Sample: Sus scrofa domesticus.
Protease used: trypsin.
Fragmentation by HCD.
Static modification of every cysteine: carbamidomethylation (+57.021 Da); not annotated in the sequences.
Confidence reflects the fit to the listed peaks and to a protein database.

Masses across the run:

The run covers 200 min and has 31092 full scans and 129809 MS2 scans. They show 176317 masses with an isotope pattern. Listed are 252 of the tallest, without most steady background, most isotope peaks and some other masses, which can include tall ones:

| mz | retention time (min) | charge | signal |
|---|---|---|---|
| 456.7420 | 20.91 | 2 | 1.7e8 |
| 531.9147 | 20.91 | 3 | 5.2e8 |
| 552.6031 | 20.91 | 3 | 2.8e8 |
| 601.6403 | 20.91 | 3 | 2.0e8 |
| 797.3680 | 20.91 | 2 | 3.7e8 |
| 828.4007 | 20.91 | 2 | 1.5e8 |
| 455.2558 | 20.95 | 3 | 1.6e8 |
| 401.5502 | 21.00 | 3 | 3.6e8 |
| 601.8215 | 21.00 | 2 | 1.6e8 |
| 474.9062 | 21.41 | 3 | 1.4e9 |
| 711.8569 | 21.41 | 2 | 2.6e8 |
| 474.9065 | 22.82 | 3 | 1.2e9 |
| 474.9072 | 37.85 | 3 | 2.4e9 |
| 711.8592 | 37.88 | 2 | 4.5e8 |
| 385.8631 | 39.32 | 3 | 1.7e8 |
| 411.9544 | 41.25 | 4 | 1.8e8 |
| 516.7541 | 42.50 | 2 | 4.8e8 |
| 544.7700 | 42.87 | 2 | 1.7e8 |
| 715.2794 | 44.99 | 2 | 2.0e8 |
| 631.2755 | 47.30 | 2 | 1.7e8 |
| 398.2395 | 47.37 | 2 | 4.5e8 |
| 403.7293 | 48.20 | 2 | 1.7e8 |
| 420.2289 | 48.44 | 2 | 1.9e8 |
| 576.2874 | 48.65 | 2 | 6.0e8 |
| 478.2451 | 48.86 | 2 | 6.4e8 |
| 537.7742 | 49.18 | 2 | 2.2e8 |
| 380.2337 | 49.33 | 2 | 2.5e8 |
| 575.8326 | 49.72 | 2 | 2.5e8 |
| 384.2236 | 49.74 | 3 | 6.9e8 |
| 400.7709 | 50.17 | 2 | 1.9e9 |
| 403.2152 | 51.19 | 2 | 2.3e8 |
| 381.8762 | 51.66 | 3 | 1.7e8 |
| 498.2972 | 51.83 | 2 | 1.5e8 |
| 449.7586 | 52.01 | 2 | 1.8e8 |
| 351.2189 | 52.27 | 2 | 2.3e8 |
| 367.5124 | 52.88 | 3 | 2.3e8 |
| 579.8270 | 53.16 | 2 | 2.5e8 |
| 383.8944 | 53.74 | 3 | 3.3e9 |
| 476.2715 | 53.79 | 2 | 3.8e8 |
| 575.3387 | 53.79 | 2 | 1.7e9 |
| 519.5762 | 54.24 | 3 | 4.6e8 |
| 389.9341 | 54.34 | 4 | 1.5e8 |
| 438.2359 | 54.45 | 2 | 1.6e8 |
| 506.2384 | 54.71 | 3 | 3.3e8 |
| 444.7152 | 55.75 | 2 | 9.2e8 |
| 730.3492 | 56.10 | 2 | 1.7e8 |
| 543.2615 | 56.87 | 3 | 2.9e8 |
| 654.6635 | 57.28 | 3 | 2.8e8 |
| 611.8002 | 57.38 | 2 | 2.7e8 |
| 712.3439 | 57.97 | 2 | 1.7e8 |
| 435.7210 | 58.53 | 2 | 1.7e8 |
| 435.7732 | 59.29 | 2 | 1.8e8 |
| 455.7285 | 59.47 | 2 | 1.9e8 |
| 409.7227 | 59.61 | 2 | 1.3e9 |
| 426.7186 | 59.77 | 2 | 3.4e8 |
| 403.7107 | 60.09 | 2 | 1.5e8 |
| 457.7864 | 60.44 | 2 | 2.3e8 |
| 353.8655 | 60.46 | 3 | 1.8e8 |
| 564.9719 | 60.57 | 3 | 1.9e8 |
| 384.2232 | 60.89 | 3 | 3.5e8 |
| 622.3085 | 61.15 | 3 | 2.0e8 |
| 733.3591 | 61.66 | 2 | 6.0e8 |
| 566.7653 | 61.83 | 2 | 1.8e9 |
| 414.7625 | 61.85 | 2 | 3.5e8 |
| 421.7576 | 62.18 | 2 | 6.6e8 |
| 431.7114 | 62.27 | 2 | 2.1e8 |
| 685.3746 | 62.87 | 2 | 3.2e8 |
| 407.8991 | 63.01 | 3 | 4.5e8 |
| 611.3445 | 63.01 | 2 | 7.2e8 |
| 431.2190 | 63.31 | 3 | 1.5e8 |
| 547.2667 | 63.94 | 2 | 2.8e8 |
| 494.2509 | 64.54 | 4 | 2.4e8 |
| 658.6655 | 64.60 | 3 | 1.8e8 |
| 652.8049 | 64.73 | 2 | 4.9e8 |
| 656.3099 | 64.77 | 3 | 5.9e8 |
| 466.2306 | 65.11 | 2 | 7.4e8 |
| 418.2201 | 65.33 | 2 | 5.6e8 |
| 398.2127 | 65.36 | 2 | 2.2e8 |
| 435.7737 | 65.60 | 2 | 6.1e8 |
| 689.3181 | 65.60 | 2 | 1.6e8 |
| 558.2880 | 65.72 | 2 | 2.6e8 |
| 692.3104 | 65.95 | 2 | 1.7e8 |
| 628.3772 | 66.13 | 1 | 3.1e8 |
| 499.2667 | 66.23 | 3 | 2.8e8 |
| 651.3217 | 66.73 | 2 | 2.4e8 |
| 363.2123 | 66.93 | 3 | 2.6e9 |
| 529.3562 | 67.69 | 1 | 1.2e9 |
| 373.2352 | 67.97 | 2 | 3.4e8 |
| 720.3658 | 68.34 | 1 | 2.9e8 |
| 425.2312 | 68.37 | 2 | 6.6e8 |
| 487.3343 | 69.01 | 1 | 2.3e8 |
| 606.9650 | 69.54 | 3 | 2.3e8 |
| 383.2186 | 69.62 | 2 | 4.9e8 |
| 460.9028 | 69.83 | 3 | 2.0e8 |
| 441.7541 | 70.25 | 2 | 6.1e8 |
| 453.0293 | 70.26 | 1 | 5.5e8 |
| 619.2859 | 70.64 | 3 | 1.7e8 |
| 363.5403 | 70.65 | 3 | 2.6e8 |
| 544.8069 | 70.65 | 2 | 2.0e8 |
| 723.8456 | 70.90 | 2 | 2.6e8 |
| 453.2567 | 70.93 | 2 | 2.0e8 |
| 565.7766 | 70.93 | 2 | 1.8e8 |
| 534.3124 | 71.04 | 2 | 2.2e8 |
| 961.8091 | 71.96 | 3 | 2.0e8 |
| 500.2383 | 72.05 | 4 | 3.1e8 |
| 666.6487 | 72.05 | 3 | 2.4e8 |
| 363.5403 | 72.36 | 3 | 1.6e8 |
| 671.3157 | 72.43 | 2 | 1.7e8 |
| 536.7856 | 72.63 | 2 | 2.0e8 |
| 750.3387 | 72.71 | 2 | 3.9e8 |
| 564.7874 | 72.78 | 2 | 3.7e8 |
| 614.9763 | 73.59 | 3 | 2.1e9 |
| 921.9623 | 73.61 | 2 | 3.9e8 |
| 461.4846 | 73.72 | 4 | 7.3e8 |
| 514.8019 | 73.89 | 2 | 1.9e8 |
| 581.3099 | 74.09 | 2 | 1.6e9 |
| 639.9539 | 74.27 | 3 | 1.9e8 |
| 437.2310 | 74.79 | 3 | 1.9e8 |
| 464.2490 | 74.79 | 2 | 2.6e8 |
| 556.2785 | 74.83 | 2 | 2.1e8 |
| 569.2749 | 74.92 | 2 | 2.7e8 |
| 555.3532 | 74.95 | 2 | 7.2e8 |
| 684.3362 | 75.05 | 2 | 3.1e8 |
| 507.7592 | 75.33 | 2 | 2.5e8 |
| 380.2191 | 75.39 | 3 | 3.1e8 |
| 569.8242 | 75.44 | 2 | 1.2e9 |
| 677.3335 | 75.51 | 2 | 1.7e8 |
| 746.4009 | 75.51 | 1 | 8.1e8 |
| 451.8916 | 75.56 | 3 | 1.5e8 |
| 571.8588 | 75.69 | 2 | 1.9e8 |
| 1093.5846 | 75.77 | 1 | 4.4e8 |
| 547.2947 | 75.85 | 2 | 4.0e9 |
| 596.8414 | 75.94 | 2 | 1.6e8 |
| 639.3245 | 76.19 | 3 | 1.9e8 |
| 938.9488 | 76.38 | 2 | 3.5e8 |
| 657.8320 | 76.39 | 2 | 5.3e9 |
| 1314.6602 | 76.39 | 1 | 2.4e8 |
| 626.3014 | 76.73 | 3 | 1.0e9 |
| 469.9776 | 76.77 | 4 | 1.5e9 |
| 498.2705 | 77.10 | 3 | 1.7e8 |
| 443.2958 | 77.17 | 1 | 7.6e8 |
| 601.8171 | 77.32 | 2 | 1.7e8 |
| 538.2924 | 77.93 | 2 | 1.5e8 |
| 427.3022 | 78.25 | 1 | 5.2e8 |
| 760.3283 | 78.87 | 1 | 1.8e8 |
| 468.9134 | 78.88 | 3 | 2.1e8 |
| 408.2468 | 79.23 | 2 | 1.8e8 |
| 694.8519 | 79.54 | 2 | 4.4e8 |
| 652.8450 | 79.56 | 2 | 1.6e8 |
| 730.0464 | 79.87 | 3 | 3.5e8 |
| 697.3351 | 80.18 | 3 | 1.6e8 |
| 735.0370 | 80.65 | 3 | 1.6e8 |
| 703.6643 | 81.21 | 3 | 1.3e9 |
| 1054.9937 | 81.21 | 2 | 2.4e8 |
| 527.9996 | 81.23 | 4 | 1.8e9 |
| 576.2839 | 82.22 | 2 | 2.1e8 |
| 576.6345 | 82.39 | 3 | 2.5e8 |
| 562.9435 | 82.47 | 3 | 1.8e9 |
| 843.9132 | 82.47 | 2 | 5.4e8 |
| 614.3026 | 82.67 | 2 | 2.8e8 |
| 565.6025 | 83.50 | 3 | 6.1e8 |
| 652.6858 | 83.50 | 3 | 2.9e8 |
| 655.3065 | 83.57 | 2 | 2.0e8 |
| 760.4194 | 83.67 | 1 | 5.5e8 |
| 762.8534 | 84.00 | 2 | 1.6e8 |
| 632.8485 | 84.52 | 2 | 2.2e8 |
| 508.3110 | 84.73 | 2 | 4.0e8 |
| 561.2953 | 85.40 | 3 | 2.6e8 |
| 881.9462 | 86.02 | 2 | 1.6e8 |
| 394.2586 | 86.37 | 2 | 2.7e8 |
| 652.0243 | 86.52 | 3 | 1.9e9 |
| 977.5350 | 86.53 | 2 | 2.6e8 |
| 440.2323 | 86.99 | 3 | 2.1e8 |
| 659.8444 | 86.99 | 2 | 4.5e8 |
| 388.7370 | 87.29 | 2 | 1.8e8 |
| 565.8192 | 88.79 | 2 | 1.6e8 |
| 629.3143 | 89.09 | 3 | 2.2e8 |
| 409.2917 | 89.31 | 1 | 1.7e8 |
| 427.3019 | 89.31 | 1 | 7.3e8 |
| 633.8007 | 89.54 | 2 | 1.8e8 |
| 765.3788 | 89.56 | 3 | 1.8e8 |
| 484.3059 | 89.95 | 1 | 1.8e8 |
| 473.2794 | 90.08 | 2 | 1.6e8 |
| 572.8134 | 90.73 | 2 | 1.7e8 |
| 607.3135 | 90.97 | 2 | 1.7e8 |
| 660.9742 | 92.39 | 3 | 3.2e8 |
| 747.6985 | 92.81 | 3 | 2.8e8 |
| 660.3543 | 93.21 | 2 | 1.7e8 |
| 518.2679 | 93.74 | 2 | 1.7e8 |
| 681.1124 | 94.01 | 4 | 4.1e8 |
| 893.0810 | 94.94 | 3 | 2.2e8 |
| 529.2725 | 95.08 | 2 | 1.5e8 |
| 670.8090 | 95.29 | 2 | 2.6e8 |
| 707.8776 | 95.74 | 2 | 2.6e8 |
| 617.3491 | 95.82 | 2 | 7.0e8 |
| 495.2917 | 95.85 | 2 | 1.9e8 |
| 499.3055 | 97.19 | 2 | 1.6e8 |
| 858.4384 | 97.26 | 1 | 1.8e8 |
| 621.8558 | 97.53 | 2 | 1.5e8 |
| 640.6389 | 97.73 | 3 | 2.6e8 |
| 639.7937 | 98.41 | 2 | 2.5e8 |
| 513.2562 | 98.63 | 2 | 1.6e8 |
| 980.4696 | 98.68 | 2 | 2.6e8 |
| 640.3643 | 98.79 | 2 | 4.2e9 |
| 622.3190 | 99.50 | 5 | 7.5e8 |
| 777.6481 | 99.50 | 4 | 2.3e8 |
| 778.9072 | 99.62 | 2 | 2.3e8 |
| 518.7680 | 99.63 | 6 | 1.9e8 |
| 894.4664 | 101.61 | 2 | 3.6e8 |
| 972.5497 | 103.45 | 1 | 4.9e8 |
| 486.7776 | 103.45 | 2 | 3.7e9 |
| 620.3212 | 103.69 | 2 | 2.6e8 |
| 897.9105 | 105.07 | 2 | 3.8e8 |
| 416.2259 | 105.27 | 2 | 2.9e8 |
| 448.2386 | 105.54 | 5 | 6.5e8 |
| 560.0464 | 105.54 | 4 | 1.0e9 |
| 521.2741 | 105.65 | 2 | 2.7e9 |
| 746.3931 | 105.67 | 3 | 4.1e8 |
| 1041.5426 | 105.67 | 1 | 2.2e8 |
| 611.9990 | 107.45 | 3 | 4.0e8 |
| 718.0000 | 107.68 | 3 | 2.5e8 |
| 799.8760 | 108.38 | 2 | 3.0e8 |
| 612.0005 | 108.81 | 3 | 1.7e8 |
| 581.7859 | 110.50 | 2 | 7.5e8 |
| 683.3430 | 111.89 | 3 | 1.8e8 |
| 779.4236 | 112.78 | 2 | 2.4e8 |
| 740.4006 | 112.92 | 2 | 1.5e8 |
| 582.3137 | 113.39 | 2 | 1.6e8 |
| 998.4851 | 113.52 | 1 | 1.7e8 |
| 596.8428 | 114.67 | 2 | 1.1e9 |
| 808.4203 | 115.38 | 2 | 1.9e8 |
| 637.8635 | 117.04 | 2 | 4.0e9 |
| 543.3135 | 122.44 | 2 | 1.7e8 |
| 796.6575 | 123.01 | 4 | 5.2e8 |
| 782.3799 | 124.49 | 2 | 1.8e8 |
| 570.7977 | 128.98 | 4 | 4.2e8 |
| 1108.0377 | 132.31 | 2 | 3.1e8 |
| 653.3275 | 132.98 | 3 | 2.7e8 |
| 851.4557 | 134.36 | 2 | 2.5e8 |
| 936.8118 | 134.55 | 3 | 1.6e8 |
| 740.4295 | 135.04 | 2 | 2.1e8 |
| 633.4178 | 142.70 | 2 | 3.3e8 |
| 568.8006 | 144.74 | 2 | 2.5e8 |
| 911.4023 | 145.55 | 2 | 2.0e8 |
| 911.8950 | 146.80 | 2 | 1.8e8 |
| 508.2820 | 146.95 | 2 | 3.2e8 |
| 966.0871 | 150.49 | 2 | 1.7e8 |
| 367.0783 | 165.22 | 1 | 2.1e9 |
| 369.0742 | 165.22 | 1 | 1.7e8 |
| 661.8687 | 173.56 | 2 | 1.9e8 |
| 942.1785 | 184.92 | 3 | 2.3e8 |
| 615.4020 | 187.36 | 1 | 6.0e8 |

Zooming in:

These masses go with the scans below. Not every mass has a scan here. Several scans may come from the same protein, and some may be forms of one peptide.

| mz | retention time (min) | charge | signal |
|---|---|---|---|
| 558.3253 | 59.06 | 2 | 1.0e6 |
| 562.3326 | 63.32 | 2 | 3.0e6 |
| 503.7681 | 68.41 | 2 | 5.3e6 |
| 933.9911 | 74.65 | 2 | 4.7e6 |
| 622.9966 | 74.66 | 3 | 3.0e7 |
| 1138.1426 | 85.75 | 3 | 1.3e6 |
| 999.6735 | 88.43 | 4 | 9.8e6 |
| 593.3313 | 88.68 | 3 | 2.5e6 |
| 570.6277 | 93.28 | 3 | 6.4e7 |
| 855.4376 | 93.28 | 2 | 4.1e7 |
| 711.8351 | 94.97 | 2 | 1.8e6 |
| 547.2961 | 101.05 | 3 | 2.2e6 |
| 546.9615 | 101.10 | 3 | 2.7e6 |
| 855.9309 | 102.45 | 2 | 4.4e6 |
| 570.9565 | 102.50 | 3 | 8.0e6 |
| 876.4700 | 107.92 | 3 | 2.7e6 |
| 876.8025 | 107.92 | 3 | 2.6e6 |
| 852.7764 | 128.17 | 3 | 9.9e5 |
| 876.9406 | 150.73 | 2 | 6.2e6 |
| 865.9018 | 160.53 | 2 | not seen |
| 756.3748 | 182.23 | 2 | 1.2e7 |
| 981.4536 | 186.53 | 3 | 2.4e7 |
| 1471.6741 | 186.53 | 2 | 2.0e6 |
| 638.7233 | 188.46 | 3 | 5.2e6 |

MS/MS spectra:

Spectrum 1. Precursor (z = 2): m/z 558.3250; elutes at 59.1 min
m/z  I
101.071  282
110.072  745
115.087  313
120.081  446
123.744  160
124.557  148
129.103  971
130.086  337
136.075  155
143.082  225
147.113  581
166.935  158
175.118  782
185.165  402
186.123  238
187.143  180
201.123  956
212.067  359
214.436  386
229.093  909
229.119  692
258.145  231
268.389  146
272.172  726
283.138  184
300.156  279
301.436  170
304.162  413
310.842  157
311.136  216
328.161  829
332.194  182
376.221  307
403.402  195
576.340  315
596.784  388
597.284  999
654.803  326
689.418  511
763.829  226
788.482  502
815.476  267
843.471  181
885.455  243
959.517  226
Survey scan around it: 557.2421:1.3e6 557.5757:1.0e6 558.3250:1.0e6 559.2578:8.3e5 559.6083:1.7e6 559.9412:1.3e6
Putative peptide: NNVVITVTQK
Probability: 99%
Source protein: CD109 molecule (A0A8D1YUA6)
Assignments:
- y1-H2O+, 129.103
- b2+, 229.093
- b3+, 328.161
- y1+, 147.113
- y6+, 689.418
- y7+, 788.482
- b2-NH3+, 212.067
- y1-NH3+, 130.086
- y5+, 576.340
- y3+, 376.221
- Q immonium, 101.071
- y2-NH3+, 258.145
- b3-NH3+, 311.136

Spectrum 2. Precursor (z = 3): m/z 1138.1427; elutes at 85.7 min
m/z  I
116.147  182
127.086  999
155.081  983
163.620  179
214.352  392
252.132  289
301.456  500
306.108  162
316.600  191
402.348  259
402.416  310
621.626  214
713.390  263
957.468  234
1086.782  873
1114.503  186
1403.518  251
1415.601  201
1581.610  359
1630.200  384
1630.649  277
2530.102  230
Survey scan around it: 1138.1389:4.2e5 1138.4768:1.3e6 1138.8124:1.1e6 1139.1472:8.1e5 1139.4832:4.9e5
Putative peptide: GPPPEEEEEEEEEEEEEEATKEDAEAPGIR
Probability: 60%
Competing matches: something unlisted, probability 40%
Source protein: Heparin binding growth factor (HDGF, A0A8D0QJL0), if the peptide is right
Assignments:
- a2+, 127.086
- b2+, 155.081
- y28+++, 1086.782
- b3+, 252.132
- y7+, 713.390
- y9+, 957.468
- y22-H2O+, 2530.102

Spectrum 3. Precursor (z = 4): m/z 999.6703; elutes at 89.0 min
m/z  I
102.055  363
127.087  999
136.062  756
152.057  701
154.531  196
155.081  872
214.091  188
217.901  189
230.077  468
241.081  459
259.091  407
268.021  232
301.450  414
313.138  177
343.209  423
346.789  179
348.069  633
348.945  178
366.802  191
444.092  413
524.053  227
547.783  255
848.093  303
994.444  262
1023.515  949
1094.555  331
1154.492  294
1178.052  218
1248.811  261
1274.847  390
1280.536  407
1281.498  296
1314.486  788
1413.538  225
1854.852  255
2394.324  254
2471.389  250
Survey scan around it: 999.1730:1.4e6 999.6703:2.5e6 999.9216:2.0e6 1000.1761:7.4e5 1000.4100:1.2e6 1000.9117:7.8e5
Putative peptide: GPPPEEEEEEEEEEEEEEATKEDAEAPGIRDHESL at M+2
Probability: 60%
Competing matches: something unlisted, probability 40%
Source protein: Heparin binding growth factor (HDGF, A0A8D0QJL0), if the peptide is right
Assignments:
- a2+, 127.087
- y9+, 1023.515
- b2+, 155.081
- y33+++, 1280.536
- E immonium, 102.055
- y10+, 1094.555
- y10++, 547.783

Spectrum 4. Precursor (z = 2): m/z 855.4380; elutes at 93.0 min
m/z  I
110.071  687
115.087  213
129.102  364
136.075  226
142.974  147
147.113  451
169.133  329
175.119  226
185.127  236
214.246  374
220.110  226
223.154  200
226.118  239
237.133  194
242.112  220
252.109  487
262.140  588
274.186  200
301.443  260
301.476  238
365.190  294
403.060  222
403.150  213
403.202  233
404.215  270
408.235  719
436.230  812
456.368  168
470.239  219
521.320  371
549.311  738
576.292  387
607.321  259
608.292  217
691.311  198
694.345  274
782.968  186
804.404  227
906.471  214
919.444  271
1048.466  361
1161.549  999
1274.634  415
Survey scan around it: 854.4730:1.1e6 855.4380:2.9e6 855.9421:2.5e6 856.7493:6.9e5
Putative peptide: AINHILEDLDTNVDK
Probability: 99%
Source protein: Protein S100-A9 (A0A8D1FV20)
Assignments:
- y10+, 1161.549
- b4+, 436.230
- b5+, 549.311
- a4+, 408.235
- H immonium, 110.071
- y2+, 262.140
- internal NH, 252.109
- y1+, 147.113
- y11+, 1274.634
- y5+, 576.292
- a5+, 521.320
- y1-H2O+, 129.102
- y9+, 1048.466
- internal INH, 365.190
- y8+, 919.444
- b2+, 185.127
- y7+, 804.404
- b8+, 906.471
- y6+, 691.311

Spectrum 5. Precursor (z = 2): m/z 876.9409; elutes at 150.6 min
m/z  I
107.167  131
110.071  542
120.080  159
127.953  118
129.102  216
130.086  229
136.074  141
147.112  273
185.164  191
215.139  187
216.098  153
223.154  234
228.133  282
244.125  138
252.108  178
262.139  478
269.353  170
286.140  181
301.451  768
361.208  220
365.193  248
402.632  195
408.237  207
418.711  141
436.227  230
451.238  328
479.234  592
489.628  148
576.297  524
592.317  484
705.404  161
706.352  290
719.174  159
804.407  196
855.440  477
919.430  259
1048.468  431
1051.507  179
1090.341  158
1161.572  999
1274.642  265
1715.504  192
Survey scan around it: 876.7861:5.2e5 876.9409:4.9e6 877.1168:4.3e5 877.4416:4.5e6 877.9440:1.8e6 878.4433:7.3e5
Relative to scan 4, this peptide measures about 43.01 Da heavier. Recurring here: that scan's y1+, y2+, y5+, y7+, y8+, y9+, y10+ and y11+. Shifted by that mass: scan 4's b2+ to 228.133, b4+ to 479.234, b5+ to 592.317.
Putative peptide: [+43.0058]-AINHILEDLDTNVDK
Probability: 85%
Competing matches: something unlisted, probability 15%
Source protein: Protein S100-A9 (A0A8D1FV20)
Assignments:
- y10+, 1161.572
- b4+, 479.234
- H immonium, 110.071
- y5+, 576.297
- b5+, 592.317
- y2+, 262.139
- y9+, 1048.468
- a4+, 451.238
- y12++, 706.352
- b2+, 228.133
- y1+, 147.112
- y11+, 1274.642
- y8+, 919.430
- internal INH, 365.193
- y1-NH3+, 130.086
- y3+, 361.208
- y1-H2O+, 129.102
- y7+, 804.407
- internal NH, 252.108
- b6+, 705.404
- internal TN, 216.098
- y2-H2O+, 244.125

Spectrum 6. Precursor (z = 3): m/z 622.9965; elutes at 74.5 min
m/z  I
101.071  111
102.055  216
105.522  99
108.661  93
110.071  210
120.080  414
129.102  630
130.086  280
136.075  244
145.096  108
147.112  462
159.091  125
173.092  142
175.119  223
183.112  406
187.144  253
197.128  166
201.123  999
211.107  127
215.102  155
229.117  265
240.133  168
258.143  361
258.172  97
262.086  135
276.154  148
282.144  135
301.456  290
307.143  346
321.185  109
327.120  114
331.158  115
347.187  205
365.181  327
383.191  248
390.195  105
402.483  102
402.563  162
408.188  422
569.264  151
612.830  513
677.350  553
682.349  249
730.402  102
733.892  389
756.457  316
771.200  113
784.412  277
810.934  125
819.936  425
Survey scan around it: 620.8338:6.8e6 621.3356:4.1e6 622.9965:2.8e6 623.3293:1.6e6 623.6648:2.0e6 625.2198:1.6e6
Putative peptide: EVATLEGERPLPVEAEK
Probability: 99%
Source protein: Heparin binding growth factor (HDGF, A0A8D0QJL0)
Assignments:
- a2+, 201.123
- y1-H2O+, 129.102
- y12++, 677.350
- y11++, 612.830
- y1+, 147.112
- y15++, 819.936
- y13++, 733.892
- y2-H2O+, 258.143
- y1-NH3+, 130.086
- y14++, 784.412
- b2+, 229.117
- b4-H2O+, 383.191
- a1+, 102.055
- y3+, 347.187
- internal PV, 197.128
- y2+, 276.154
- internal AT, 173.092
- b3-H2O+, 282.144
- b2-H2O+, 211.107
- y15-H2O++, 810.934
- internal AT-CO, 145.096

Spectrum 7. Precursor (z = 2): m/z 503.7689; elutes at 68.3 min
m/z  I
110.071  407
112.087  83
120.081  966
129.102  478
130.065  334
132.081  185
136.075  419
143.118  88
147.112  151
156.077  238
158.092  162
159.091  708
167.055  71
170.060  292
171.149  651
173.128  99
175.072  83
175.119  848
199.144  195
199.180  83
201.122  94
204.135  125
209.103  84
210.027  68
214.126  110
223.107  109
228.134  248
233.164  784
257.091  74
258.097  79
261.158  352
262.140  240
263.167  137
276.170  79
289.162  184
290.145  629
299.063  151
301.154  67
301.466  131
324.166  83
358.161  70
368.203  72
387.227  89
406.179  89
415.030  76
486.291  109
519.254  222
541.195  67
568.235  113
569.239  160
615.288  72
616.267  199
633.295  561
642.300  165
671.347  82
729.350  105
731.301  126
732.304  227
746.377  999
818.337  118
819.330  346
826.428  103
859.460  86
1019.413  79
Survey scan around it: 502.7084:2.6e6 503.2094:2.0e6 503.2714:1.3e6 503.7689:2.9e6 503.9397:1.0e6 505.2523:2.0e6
Putative peptide: FLINTENR
Probability: 99%
Source protein: CD109 molecule (A0A8D1YUA6)
Assignments:
- y6+, 746.377
- F immonium, 120.081
- y1+, 175.119
- a2+, 233.164
- y5+, 633.295
- b2+, 261.158
- y4+, 519.254
- y5-NH3+, 616.267
- y2+, 289.162
- y1-NH3+, 158.092
- y6-NH3+, 729.350
- y7+, 859.460
- R-NH3 immonium, 112.087
- y5-H2O+, 615.288

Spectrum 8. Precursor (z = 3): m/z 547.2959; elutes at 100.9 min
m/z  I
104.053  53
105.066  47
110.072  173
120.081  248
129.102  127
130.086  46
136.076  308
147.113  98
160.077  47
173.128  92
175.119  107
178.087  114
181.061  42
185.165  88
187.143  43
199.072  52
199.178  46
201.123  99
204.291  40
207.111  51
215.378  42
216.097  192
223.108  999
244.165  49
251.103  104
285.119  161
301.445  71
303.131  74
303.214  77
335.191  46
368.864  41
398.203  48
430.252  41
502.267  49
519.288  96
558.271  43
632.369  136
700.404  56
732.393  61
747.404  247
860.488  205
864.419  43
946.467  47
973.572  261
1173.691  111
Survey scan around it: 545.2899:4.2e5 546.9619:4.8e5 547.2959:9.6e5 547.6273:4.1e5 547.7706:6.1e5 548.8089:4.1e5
Putative peptide: SYSQSILLDLTDRK at M+1
Probability: 99%
Source protein: CD109 molecule (A0A8D1YUA6)
Assignments:
- a2+, 223.108
- Y immonium, 136.076
- y8+, 973.572
- y6+, 747.404
- y7+, 860.488
- internal SQ, 216.097
- internal SQS-H2O, 285.119
- y5+, 632.369
- y1-H2O+, 129.102
- y10+, 1173.691
- b2+, 251.103
- internal SI, 201.123
- y1+, 147.113
- y4+, 519.288
- internal SI-CO, 173.128
- y2+, 303.214
- internal SQS, 303.131
- y4-NH3+, 502.267
- y1-NH3+, 130.086

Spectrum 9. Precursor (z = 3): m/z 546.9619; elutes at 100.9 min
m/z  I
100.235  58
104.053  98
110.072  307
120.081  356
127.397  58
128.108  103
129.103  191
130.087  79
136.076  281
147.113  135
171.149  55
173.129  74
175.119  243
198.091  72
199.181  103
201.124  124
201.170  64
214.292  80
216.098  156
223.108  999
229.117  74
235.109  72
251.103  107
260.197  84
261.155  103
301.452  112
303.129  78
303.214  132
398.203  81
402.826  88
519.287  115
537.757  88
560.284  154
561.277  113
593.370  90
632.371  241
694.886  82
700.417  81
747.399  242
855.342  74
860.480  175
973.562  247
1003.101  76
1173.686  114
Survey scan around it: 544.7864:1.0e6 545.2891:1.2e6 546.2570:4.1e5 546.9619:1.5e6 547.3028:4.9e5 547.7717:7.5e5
Putative peptide: SYSQSILLDLTDRK
Probability: 99%
Source protein: CD109 molecule (A0A8D1YUA6)
Assignments:
- a2+, 223.108
- Y immonium, 136.076
- y8+, 973.562
- y6+, 747.399
- y5+, 632.371
- y1-H2O+, 129.103
- y7+, 860.480
- internal SQ, 216.098
- y1+, 147.113
- y2+, 303.214
- internal SI, 201.124
- y4+, 519.287
- y10+, 1173.686
- b2+, 251.103
- y12++, 694.886
- y1-NH3+, 130.087
- internal SQS, 303.129
- internal SI-CO, 173.129
- internal LD, 229.117

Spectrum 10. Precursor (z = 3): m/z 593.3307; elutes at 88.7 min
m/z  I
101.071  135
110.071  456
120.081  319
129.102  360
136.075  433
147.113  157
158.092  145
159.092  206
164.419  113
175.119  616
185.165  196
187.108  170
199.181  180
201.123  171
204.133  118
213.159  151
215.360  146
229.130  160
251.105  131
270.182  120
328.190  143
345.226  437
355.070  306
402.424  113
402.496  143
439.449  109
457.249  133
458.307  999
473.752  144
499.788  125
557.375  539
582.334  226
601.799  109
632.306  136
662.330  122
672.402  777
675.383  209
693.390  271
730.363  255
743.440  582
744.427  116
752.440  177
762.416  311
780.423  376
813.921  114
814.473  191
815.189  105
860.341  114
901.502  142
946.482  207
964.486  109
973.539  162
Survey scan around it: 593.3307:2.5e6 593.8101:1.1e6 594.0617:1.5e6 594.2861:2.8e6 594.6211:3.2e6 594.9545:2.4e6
Putative peptide: LLEHTVSPSAADVLVAR
Probability: 99%
Source protein: UBX domain-containing protein (A0A8D1DS01)
Assignments:
- y4+, 458.307
- y6+, 672.402
- y1+, 175.119
- y7+, 743.440
- y5+, 557.375
- H immonium, 110.071
- y3+, 345.226
- b7+, 780.423
- b7-H2O+, 762.416
- b6+, 693.390
- b6-H2O+, 675.383
- internal VL-CO, 185.165
- y8+, 814.473
- a2+, 199.181
- internal TV, 201.123
- internal VS, 187.108
- y2-NH3+, 229.130
- internal VL, 213.159
- y1-NH3+, 158.092
- b9-H2O++, 473.752
- y6-NH3++, 328.190
- y9+, 901.502
- y10++, 499.788

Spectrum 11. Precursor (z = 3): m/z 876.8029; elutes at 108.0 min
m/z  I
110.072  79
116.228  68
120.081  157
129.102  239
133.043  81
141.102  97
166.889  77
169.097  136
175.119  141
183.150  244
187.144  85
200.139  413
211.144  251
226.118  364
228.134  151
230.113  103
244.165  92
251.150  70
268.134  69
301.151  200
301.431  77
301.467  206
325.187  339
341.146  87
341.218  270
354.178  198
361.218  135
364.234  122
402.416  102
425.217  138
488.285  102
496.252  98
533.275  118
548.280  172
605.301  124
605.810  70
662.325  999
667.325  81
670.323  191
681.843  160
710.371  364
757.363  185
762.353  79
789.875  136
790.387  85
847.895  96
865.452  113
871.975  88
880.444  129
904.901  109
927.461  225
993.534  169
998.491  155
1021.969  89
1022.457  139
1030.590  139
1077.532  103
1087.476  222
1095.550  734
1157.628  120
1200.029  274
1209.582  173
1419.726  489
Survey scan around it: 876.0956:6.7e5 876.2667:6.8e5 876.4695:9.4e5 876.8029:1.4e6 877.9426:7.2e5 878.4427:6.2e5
Putative peptide: LTPAGQAASSPLLPLNPAGLSHGDVSR at M+2
Probability: 45%
Competing matches: LTPAGQ[+0.9840]AASSPLLPLNPAGLSHGDVSR at M+1, probability 45%
Source protein: UBX domain-containing protein (A0A8D1DS01)
Assignments, assuming the first:
- y11+, 1095.550
- y14+, 1419.726
- b8+, 710.371
- internal PAG, 226.118
- internal PLN, 325.187
- y9+, 927.461
- internal PAGQ, 354.178
- y6+, 670.323
- y7+, 757.363
- y12+, 1209.582
- y11++, 548.280
- y10+, 998.491
- y1+, 175.119
- y3+, 361.218
- y12++, 605.301
- y5+, 533.275
- y4-NH3++, 230.113
- y11-H2O+, 1077.532
- internal PAGQAA, 496.252
- y17++, 871.975
- a2+, 187.144
- H immonium, 110.072

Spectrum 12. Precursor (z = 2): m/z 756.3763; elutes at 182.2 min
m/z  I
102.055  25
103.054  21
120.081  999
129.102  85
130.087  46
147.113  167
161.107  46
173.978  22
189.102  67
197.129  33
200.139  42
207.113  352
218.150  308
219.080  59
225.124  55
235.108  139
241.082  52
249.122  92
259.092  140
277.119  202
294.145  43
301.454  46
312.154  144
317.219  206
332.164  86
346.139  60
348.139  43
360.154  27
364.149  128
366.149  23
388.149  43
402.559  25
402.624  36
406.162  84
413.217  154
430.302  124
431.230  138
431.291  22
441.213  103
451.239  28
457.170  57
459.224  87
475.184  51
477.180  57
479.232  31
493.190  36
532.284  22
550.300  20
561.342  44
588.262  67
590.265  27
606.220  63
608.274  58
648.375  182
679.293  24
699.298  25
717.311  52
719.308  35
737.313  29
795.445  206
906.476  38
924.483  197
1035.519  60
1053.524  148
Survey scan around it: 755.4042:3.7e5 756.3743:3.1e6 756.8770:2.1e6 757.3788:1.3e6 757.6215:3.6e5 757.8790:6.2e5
Putative peptide: [-17.0265]-QLSFEEFSMLVAK
Probability: 99%
Source protein: Protein S100-A9 (A0A8D1FV20)
Assignments:
- F immonium, 120.081
- b2-H2O+, 207.113
- y2+, 218.150
- y3+, 317.219
- y7+, 795.445
- internal FE, 277.119
- y8+, 924.483
- y6+, 648.375
- y1+, 147.113
- y9+, 1053.524
- b3+, 312.154
- internal EE, 259.092
- internal SF, 235.108
- a4+, 431.230
- internal SFE, 364.149
- y4+, 430.302
- b4-H2O+, 441.213
- internal FE-CO, 249.122
- b4+, 459.224
- internal SML, 332.164
- y1-H2O+, 129.102
- internal FEE, 406.162
- b5+, 588.262
- y9-H2O+, 1035.519
- internal SFE-H2O, 346.139
- internal SM, 219.080
- b2+, 225.124
- internal EE-H2O, 241.082
- b6+, 717.311
- y1-NH3+, 130.087
- y5+, 561.342
- b3-H2O+, 294.145
- internal FSM-H2O, 348.139
- internal FEE-H2O, 388.149
- y2-H2O+, 200.139
- y8-H2O+, 906.476
- internal SFEE, 493.190
- a2+, 197.129
- internal FSML, 479.232
- b6-H2O+, 699.298
- E immonium, 102.055
- internal FSM, 366.149

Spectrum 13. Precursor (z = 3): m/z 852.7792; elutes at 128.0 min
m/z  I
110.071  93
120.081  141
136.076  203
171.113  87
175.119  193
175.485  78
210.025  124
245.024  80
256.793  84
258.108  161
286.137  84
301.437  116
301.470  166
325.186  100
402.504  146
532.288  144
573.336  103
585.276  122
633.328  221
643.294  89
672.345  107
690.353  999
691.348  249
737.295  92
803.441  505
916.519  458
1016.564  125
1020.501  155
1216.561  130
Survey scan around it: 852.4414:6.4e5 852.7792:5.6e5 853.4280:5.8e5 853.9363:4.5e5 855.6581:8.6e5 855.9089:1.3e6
Putative peptide: AADPTFAMGHAIAN[+0.9840]GLVLIGTGNSVR at M+2
Probability: 50%
Competing matches: AADPTFAMGHAIANGLVLIGTGNSVR at M+3, probability 40%
Source protein: Tetratricopeptide repeat protein 38 (A0A480V890)
Assignments, assuming the first:
- y7+, 690.353
- y8+, 803.441
- y9+, 916.519
- y6+, 633.328
- y1+, 175.119
- b3+, 258.108
- y5+, 532.288
- F immonium, 120.081
- b6-H2O+, 585.276
- y7-H2O+, 672.345
- H immonium, 110.071
- internal GL, 171.113

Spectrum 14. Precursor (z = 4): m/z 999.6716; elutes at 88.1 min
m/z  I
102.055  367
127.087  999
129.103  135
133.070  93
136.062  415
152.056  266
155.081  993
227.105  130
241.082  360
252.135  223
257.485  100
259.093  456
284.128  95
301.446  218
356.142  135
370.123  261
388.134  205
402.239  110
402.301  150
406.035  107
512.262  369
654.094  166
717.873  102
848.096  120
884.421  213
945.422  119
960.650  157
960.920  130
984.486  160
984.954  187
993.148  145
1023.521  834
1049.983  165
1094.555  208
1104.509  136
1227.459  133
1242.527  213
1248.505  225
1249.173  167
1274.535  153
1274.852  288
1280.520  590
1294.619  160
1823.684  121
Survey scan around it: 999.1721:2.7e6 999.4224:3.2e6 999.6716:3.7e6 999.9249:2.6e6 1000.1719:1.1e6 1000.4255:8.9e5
Putative peptide: GPPPEEEEEEEEEEEEEEATKEDAEAPGIRDHESL at M+2
Probability: 60%
Competing matches: something unlisted, probability 40%
Source protein: Heparin binding growth factor (HDGF, A0A8D0QJL0), if the peptide is right
Assignments:
- a2+, 127.087
- b2+, 155.081
- y9+, 1023.521
- y33+++, 1280.520
- internal EE, 259.093
- y9++, 512.262
- E immonium, 102.055
- internal EE-H2O, 241.082
- internal EEE-H2O, 370.123
- b3+, 252.135
- y16++, 884.421
- y10+, 1094.555
- internal EEE, 388.134
- y12+, 1294.619
- y18++, 984.486
- y33++++, 960.650
- y20-H2O++, 1104.509
- internal PEE, 356.142

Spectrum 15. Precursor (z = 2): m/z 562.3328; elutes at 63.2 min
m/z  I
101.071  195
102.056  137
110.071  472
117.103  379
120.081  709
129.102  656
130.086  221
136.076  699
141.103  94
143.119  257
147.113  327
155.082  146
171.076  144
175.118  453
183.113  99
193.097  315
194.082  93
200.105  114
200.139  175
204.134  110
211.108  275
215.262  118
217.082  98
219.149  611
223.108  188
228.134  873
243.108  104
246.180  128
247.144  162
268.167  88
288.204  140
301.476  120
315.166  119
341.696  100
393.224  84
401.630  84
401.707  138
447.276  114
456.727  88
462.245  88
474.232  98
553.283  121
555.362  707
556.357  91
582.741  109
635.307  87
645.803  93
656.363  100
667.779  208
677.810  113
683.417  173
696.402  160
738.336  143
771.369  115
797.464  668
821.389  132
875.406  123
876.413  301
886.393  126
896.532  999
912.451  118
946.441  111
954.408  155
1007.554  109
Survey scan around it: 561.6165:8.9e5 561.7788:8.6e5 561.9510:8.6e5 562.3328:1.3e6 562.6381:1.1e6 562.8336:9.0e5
Putative peptide: VQVNQPAVLR
Probability: 99%
Source protein: Deoxyribose-phosphate aldolase (DERA, A0A8D0P0J7)
Assignments:
- y8+, 896.532
- b2+, 228.134
- y5+, 555.362
- y7+, 797.464
- y1+, 175.118
- b2-NH3+, 211.108
- Q immonium, 101.071
- a2+, 200.139
- y6+, 683.417
- y2+, 288.204
- internal PAV, 268.167

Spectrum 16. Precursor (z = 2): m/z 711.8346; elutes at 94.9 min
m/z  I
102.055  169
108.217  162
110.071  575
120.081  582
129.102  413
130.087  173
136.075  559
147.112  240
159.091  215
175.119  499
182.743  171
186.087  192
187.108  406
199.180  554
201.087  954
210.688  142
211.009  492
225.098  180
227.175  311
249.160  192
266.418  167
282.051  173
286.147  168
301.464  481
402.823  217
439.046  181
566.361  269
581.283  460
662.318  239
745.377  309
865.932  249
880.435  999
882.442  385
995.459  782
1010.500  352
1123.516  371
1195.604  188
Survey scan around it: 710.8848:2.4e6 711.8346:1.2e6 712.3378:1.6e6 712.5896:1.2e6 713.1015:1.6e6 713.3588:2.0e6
Putative peptide: AEVQDGLEFMQR
Probability: 99%
Source protein: Tetratricopeptide repeat protein 38 (A0A480V890)
Assignments:
- y7+, 880.435
- b2+, 201.087
- y8+, 995.459
- F immonium, 120.081
- y1+, 175.119
- y4+, 581.283
- y9+, 1123.516
- E immonium, 102.055
- y2-NH3+, 286.147

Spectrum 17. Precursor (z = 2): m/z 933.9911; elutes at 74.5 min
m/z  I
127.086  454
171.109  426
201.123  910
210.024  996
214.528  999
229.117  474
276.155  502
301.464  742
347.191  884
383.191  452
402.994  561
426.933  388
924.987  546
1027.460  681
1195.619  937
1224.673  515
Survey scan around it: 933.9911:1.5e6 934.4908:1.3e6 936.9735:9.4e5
The same neutral mass as scan 6, in a different charge state and at about the same time. Recurring here: that scan's b2+, y2+ and y3+.
Putative peptide: EVATLEGERPLPVEAEK
Probability: 90%
Source protein: Heparin binding growth factor (HDGF, A0A8D0QJL0)
Assignments:
- b11+, 1195.619
- a2+, 201.123
- y3+, 347.191
- prec-H2O++, 924.987
- y2+, 276.155
- b2+, 229.117
- b4-H2O+, 383.191

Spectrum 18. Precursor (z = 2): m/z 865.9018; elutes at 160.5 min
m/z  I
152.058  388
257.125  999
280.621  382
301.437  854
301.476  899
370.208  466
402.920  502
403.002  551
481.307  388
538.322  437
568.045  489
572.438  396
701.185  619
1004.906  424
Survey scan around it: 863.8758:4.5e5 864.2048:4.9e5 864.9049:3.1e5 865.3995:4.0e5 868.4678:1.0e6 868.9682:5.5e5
Putative peptide: no peptide assigned

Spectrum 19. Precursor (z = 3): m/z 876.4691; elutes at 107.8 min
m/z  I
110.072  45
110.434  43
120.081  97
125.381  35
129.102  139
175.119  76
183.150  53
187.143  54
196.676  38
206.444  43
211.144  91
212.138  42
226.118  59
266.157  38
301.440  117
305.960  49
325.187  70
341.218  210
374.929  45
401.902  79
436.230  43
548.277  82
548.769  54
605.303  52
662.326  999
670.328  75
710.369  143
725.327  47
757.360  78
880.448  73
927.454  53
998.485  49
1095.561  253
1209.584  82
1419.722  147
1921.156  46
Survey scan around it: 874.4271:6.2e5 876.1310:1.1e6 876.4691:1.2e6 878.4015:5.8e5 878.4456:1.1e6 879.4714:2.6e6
Putative peptide: LTPAGQAASSPLLPLNPAGLSHGDVSR at M+1
Probability: 75%
Competing matches: LTPAGQ[+0.9840]AASSPLLPLNPAGLSHGDVSR, probability 15%
Source protein: UBX domain-containing protein (A0A8D1DS01)
Assignments, assuming the first:
- y11+, 1095.561
- y14+, 1419.722
- b8+, 710.369
- y12+, 1209.584
- y11++, 548.277
- y7+, 757.360
- y1+, 175.119
- y6+, 670.328
- internal PLN, 325.187
- internal PAG, 226.118
- a2+, 187.143
- y9+, 927.454
- y12++, 605.303
- y10+, 998.485
- H immonium, 110.072

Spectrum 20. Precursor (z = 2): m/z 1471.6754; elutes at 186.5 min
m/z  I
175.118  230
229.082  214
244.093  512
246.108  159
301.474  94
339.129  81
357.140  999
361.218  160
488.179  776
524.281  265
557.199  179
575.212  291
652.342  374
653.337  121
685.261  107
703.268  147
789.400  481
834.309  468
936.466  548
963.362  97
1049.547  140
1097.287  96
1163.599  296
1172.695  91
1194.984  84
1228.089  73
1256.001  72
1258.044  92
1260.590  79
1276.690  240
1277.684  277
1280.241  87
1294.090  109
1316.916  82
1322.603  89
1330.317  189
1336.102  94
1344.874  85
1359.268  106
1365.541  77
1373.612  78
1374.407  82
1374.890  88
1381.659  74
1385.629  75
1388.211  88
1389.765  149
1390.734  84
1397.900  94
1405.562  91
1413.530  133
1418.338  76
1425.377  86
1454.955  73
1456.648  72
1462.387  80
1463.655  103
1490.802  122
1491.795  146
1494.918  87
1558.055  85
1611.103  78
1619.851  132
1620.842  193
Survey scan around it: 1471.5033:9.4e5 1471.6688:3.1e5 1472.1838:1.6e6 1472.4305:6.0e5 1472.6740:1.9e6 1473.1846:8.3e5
Putative peptide: [+42.0106]-ADQMSQMECSIETIINIFHQYSVR
Probability: 99%
Source protein: Protein S100-A9 (A0A8D1FV20)
Assignments:
- b3+, 357.140
- b4+, 488.179
- y7+, 936.466
- internal DQ, 244.093
- y6+, 789.400
- b7+, 834.309
- y5+, 652.342
- y9+, 1163.599
- b5+, 575.212
- y10+ M+1, 1277.684
- y4+, 524.281
- y10+, 1276.690
- y1+, 175.118
- b2+, 229.082
- y13+ M+1, 1620.842
- b5-H2O+, 557.199
- y3+, 361.218
- y11+, 1389.765
- b6+, 703.268
- y12+ M+1, 1491.795
- y8+, 1049.547
- y13+, 1619.851
- y12+, 1490.802
- b6-H2O+, 685.261
- b8+, 963.362
- b3-H2O+, 339.129
- y20++, 1228.089

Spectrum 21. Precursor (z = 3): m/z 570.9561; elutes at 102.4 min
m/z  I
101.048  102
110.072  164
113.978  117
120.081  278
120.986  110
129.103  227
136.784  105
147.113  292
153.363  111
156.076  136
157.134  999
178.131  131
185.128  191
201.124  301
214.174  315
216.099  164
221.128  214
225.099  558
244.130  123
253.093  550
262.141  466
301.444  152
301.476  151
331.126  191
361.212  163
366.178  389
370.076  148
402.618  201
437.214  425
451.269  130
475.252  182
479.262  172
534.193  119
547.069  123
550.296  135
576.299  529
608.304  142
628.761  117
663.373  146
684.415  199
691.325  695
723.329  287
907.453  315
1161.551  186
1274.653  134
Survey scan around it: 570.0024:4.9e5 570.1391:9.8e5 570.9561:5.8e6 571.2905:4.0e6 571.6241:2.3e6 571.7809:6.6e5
Relative to scan 4, the neutral mass is about 0.99 Da heavier. Recurring here: scan 4's b2+, y1+, y2+, y5+, y6+, y10+ and y11+. Shifted by that mass: scan 4's b4+ to 437.214, b5+ to 550.296, b8+ to 907.453.
Putative peptide: AIN[+0.9840]HILEDLDTNVDK
Probability: 95%
Source protein: Protein S100-A9 (A0A8D1FV20)
Assignments:
- a2+, 157.134
- y6+, 691.325
- internal N[+0.9840]H-CO, 225.099
- internal N[+0.9840]H, 253.093
- y5+, 576.299
- y2+, 262.141
- b4+, 437.214
- internal IN[+0.9840]H, 366.178
- b8+, 907.453
- y1+, 147.113
- y1-H2O+, 129.103
- b2+, 185.128
- internal DTN, 331.126
- y10+, 1161.551
- y4+, 475.252
- internal IN[+0.9840]HI, 479.262
- internal TN, 216.099
- H immonium, 110.072
- y3+, 361.212
- b6+, 663.373
- b5+, 550.296
- y11+, 1274.653
- y2-H2O+, 244.130

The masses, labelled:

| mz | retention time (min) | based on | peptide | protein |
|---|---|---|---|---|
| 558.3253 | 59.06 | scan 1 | NNVVITVTQK | CD109 molecule (A0A8D1YUA6) |
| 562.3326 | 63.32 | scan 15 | VQVNQPAVLR | DERA |
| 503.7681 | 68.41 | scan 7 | FLINTENR | CD109 molecule (A0A8D1YUA6) |
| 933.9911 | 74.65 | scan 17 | EVATLEGERPLPVEAEK | HDGF |
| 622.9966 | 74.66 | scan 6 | EVATLEGERPLPVEAEK | HDGF |
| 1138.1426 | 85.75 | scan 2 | GPPPEEEEEEEEEEEEEEATKEDAEAPGIR (uncertain) | HDGF, if the peptide is right |
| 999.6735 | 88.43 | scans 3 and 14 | GPPPEEEEEEEEEEEEEEATKEDAEAPGIRDHESL at M+2 (uncertain) | HDGF, if the peptide is right |
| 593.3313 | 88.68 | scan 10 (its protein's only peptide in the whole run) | LLEHTVSPSAADVLVAR | UBX domain-containing protein (A0A8D1DS01) (rests on one peptide) |
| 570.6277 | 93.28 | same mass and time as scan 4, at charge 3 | AINHILEDLDTNVDK | Protein S100-A9 (A0A8D1FV20) |
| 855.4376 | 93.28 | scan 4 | AINHILEDLDTNVDK | Protein S100-A9 (A0A8D1FV20) |
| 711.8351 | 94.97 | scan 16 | AEVQDGLEFMQR | Tetratricopeptide repeat protein 38 (A0A480V890) |
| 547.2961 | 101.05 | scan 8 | SYSQSILLDLTDRK at M+1 | CD109 molecule (A0A8D1YUA6) |
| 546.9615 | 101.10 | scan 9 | SYSQSILLDLTDRK | CD109 molecule (A0A8D1YUA6) |
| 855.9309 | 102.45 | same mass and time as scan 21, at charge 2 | AIN[+0.9840]HILEDLDTNVDK | Protein S100-A9 (A0A8D1FV20) |
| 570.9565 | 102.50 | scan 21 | AIN[+0.9840]HILEDLDTNVDK | Protein S100-A9 (A0A8D1FV20) |
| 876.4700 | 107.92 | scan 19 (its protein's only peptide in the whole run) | LTPAGQAASSPLLPLNPAGLSHGDVSR at M+1 (uncertain) | UBX domain-containing protein (A0A8D1DS01) (rests on one peptide) |
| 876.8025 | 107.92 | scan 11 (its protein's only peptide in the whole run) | LTPAGQAASSPLLPLNPAGLSHGDVSR at M+2 (uncertain) | UBX domain-containing protein (A0A8D1DS01) (rests on one peptide) |
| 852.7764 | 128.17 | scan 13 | AADPTFAMGHAIAN[+0.9840]GLVLIGTGNSVR at M+2 (uncertain) | Tetratricopeptide repeat protein 38 (A0A480V890) |
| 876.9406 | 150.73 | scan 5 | [+43.0058]-AINHILEDLDTNVDK | Protein S100-A9 (A0A8D1FV20) |
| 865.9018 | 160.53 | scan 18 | unlabelled | - |
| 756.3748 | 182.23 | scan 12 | [-17.0265]-QLSFEEFSMLVAK | Protein S100-A9 (A0A8D1FV20) |
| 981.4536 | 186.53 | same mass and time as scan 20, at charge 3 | [+42.0106]-ADQMSQMECSIETIINIFHQYSVR | Protein S100-A9 (A0A8D1FV20) |
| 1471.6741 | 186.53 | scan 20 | [+42.0106]-ADQMSQMECSIETIINIFHQYSVR | Protein S100-A9 (A0A8D1FV20) |
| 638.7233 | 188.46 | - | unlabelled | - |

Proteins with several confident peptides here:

- Scans 1, 7, 8 and 9: 3 peptides of CD109 molecule (A0A8D1YUA6). These scans cover residues 387-396, 860-873 and 1221-1228 of its 1450 residues.
- Scans 4, 5, 12, 20 and 21: 3 peptides of Protein S100-A9 (A0A8D1FV20). These scans cover residues 80-103 and 136-163 of its 222 residues.
- Scans 10, 11 and 19: 2 peptides of UBX domain-containing protein (A0A8D1DS01). These scans cover residues 234-260 and 515-531 of its 593 residues.
- Scans 13 and 16: 2 peptides of Tetratricopeptide repeat protein 38 (A0A480V890). These scans cover residues 59-84 and 228-239 of its 469 residues.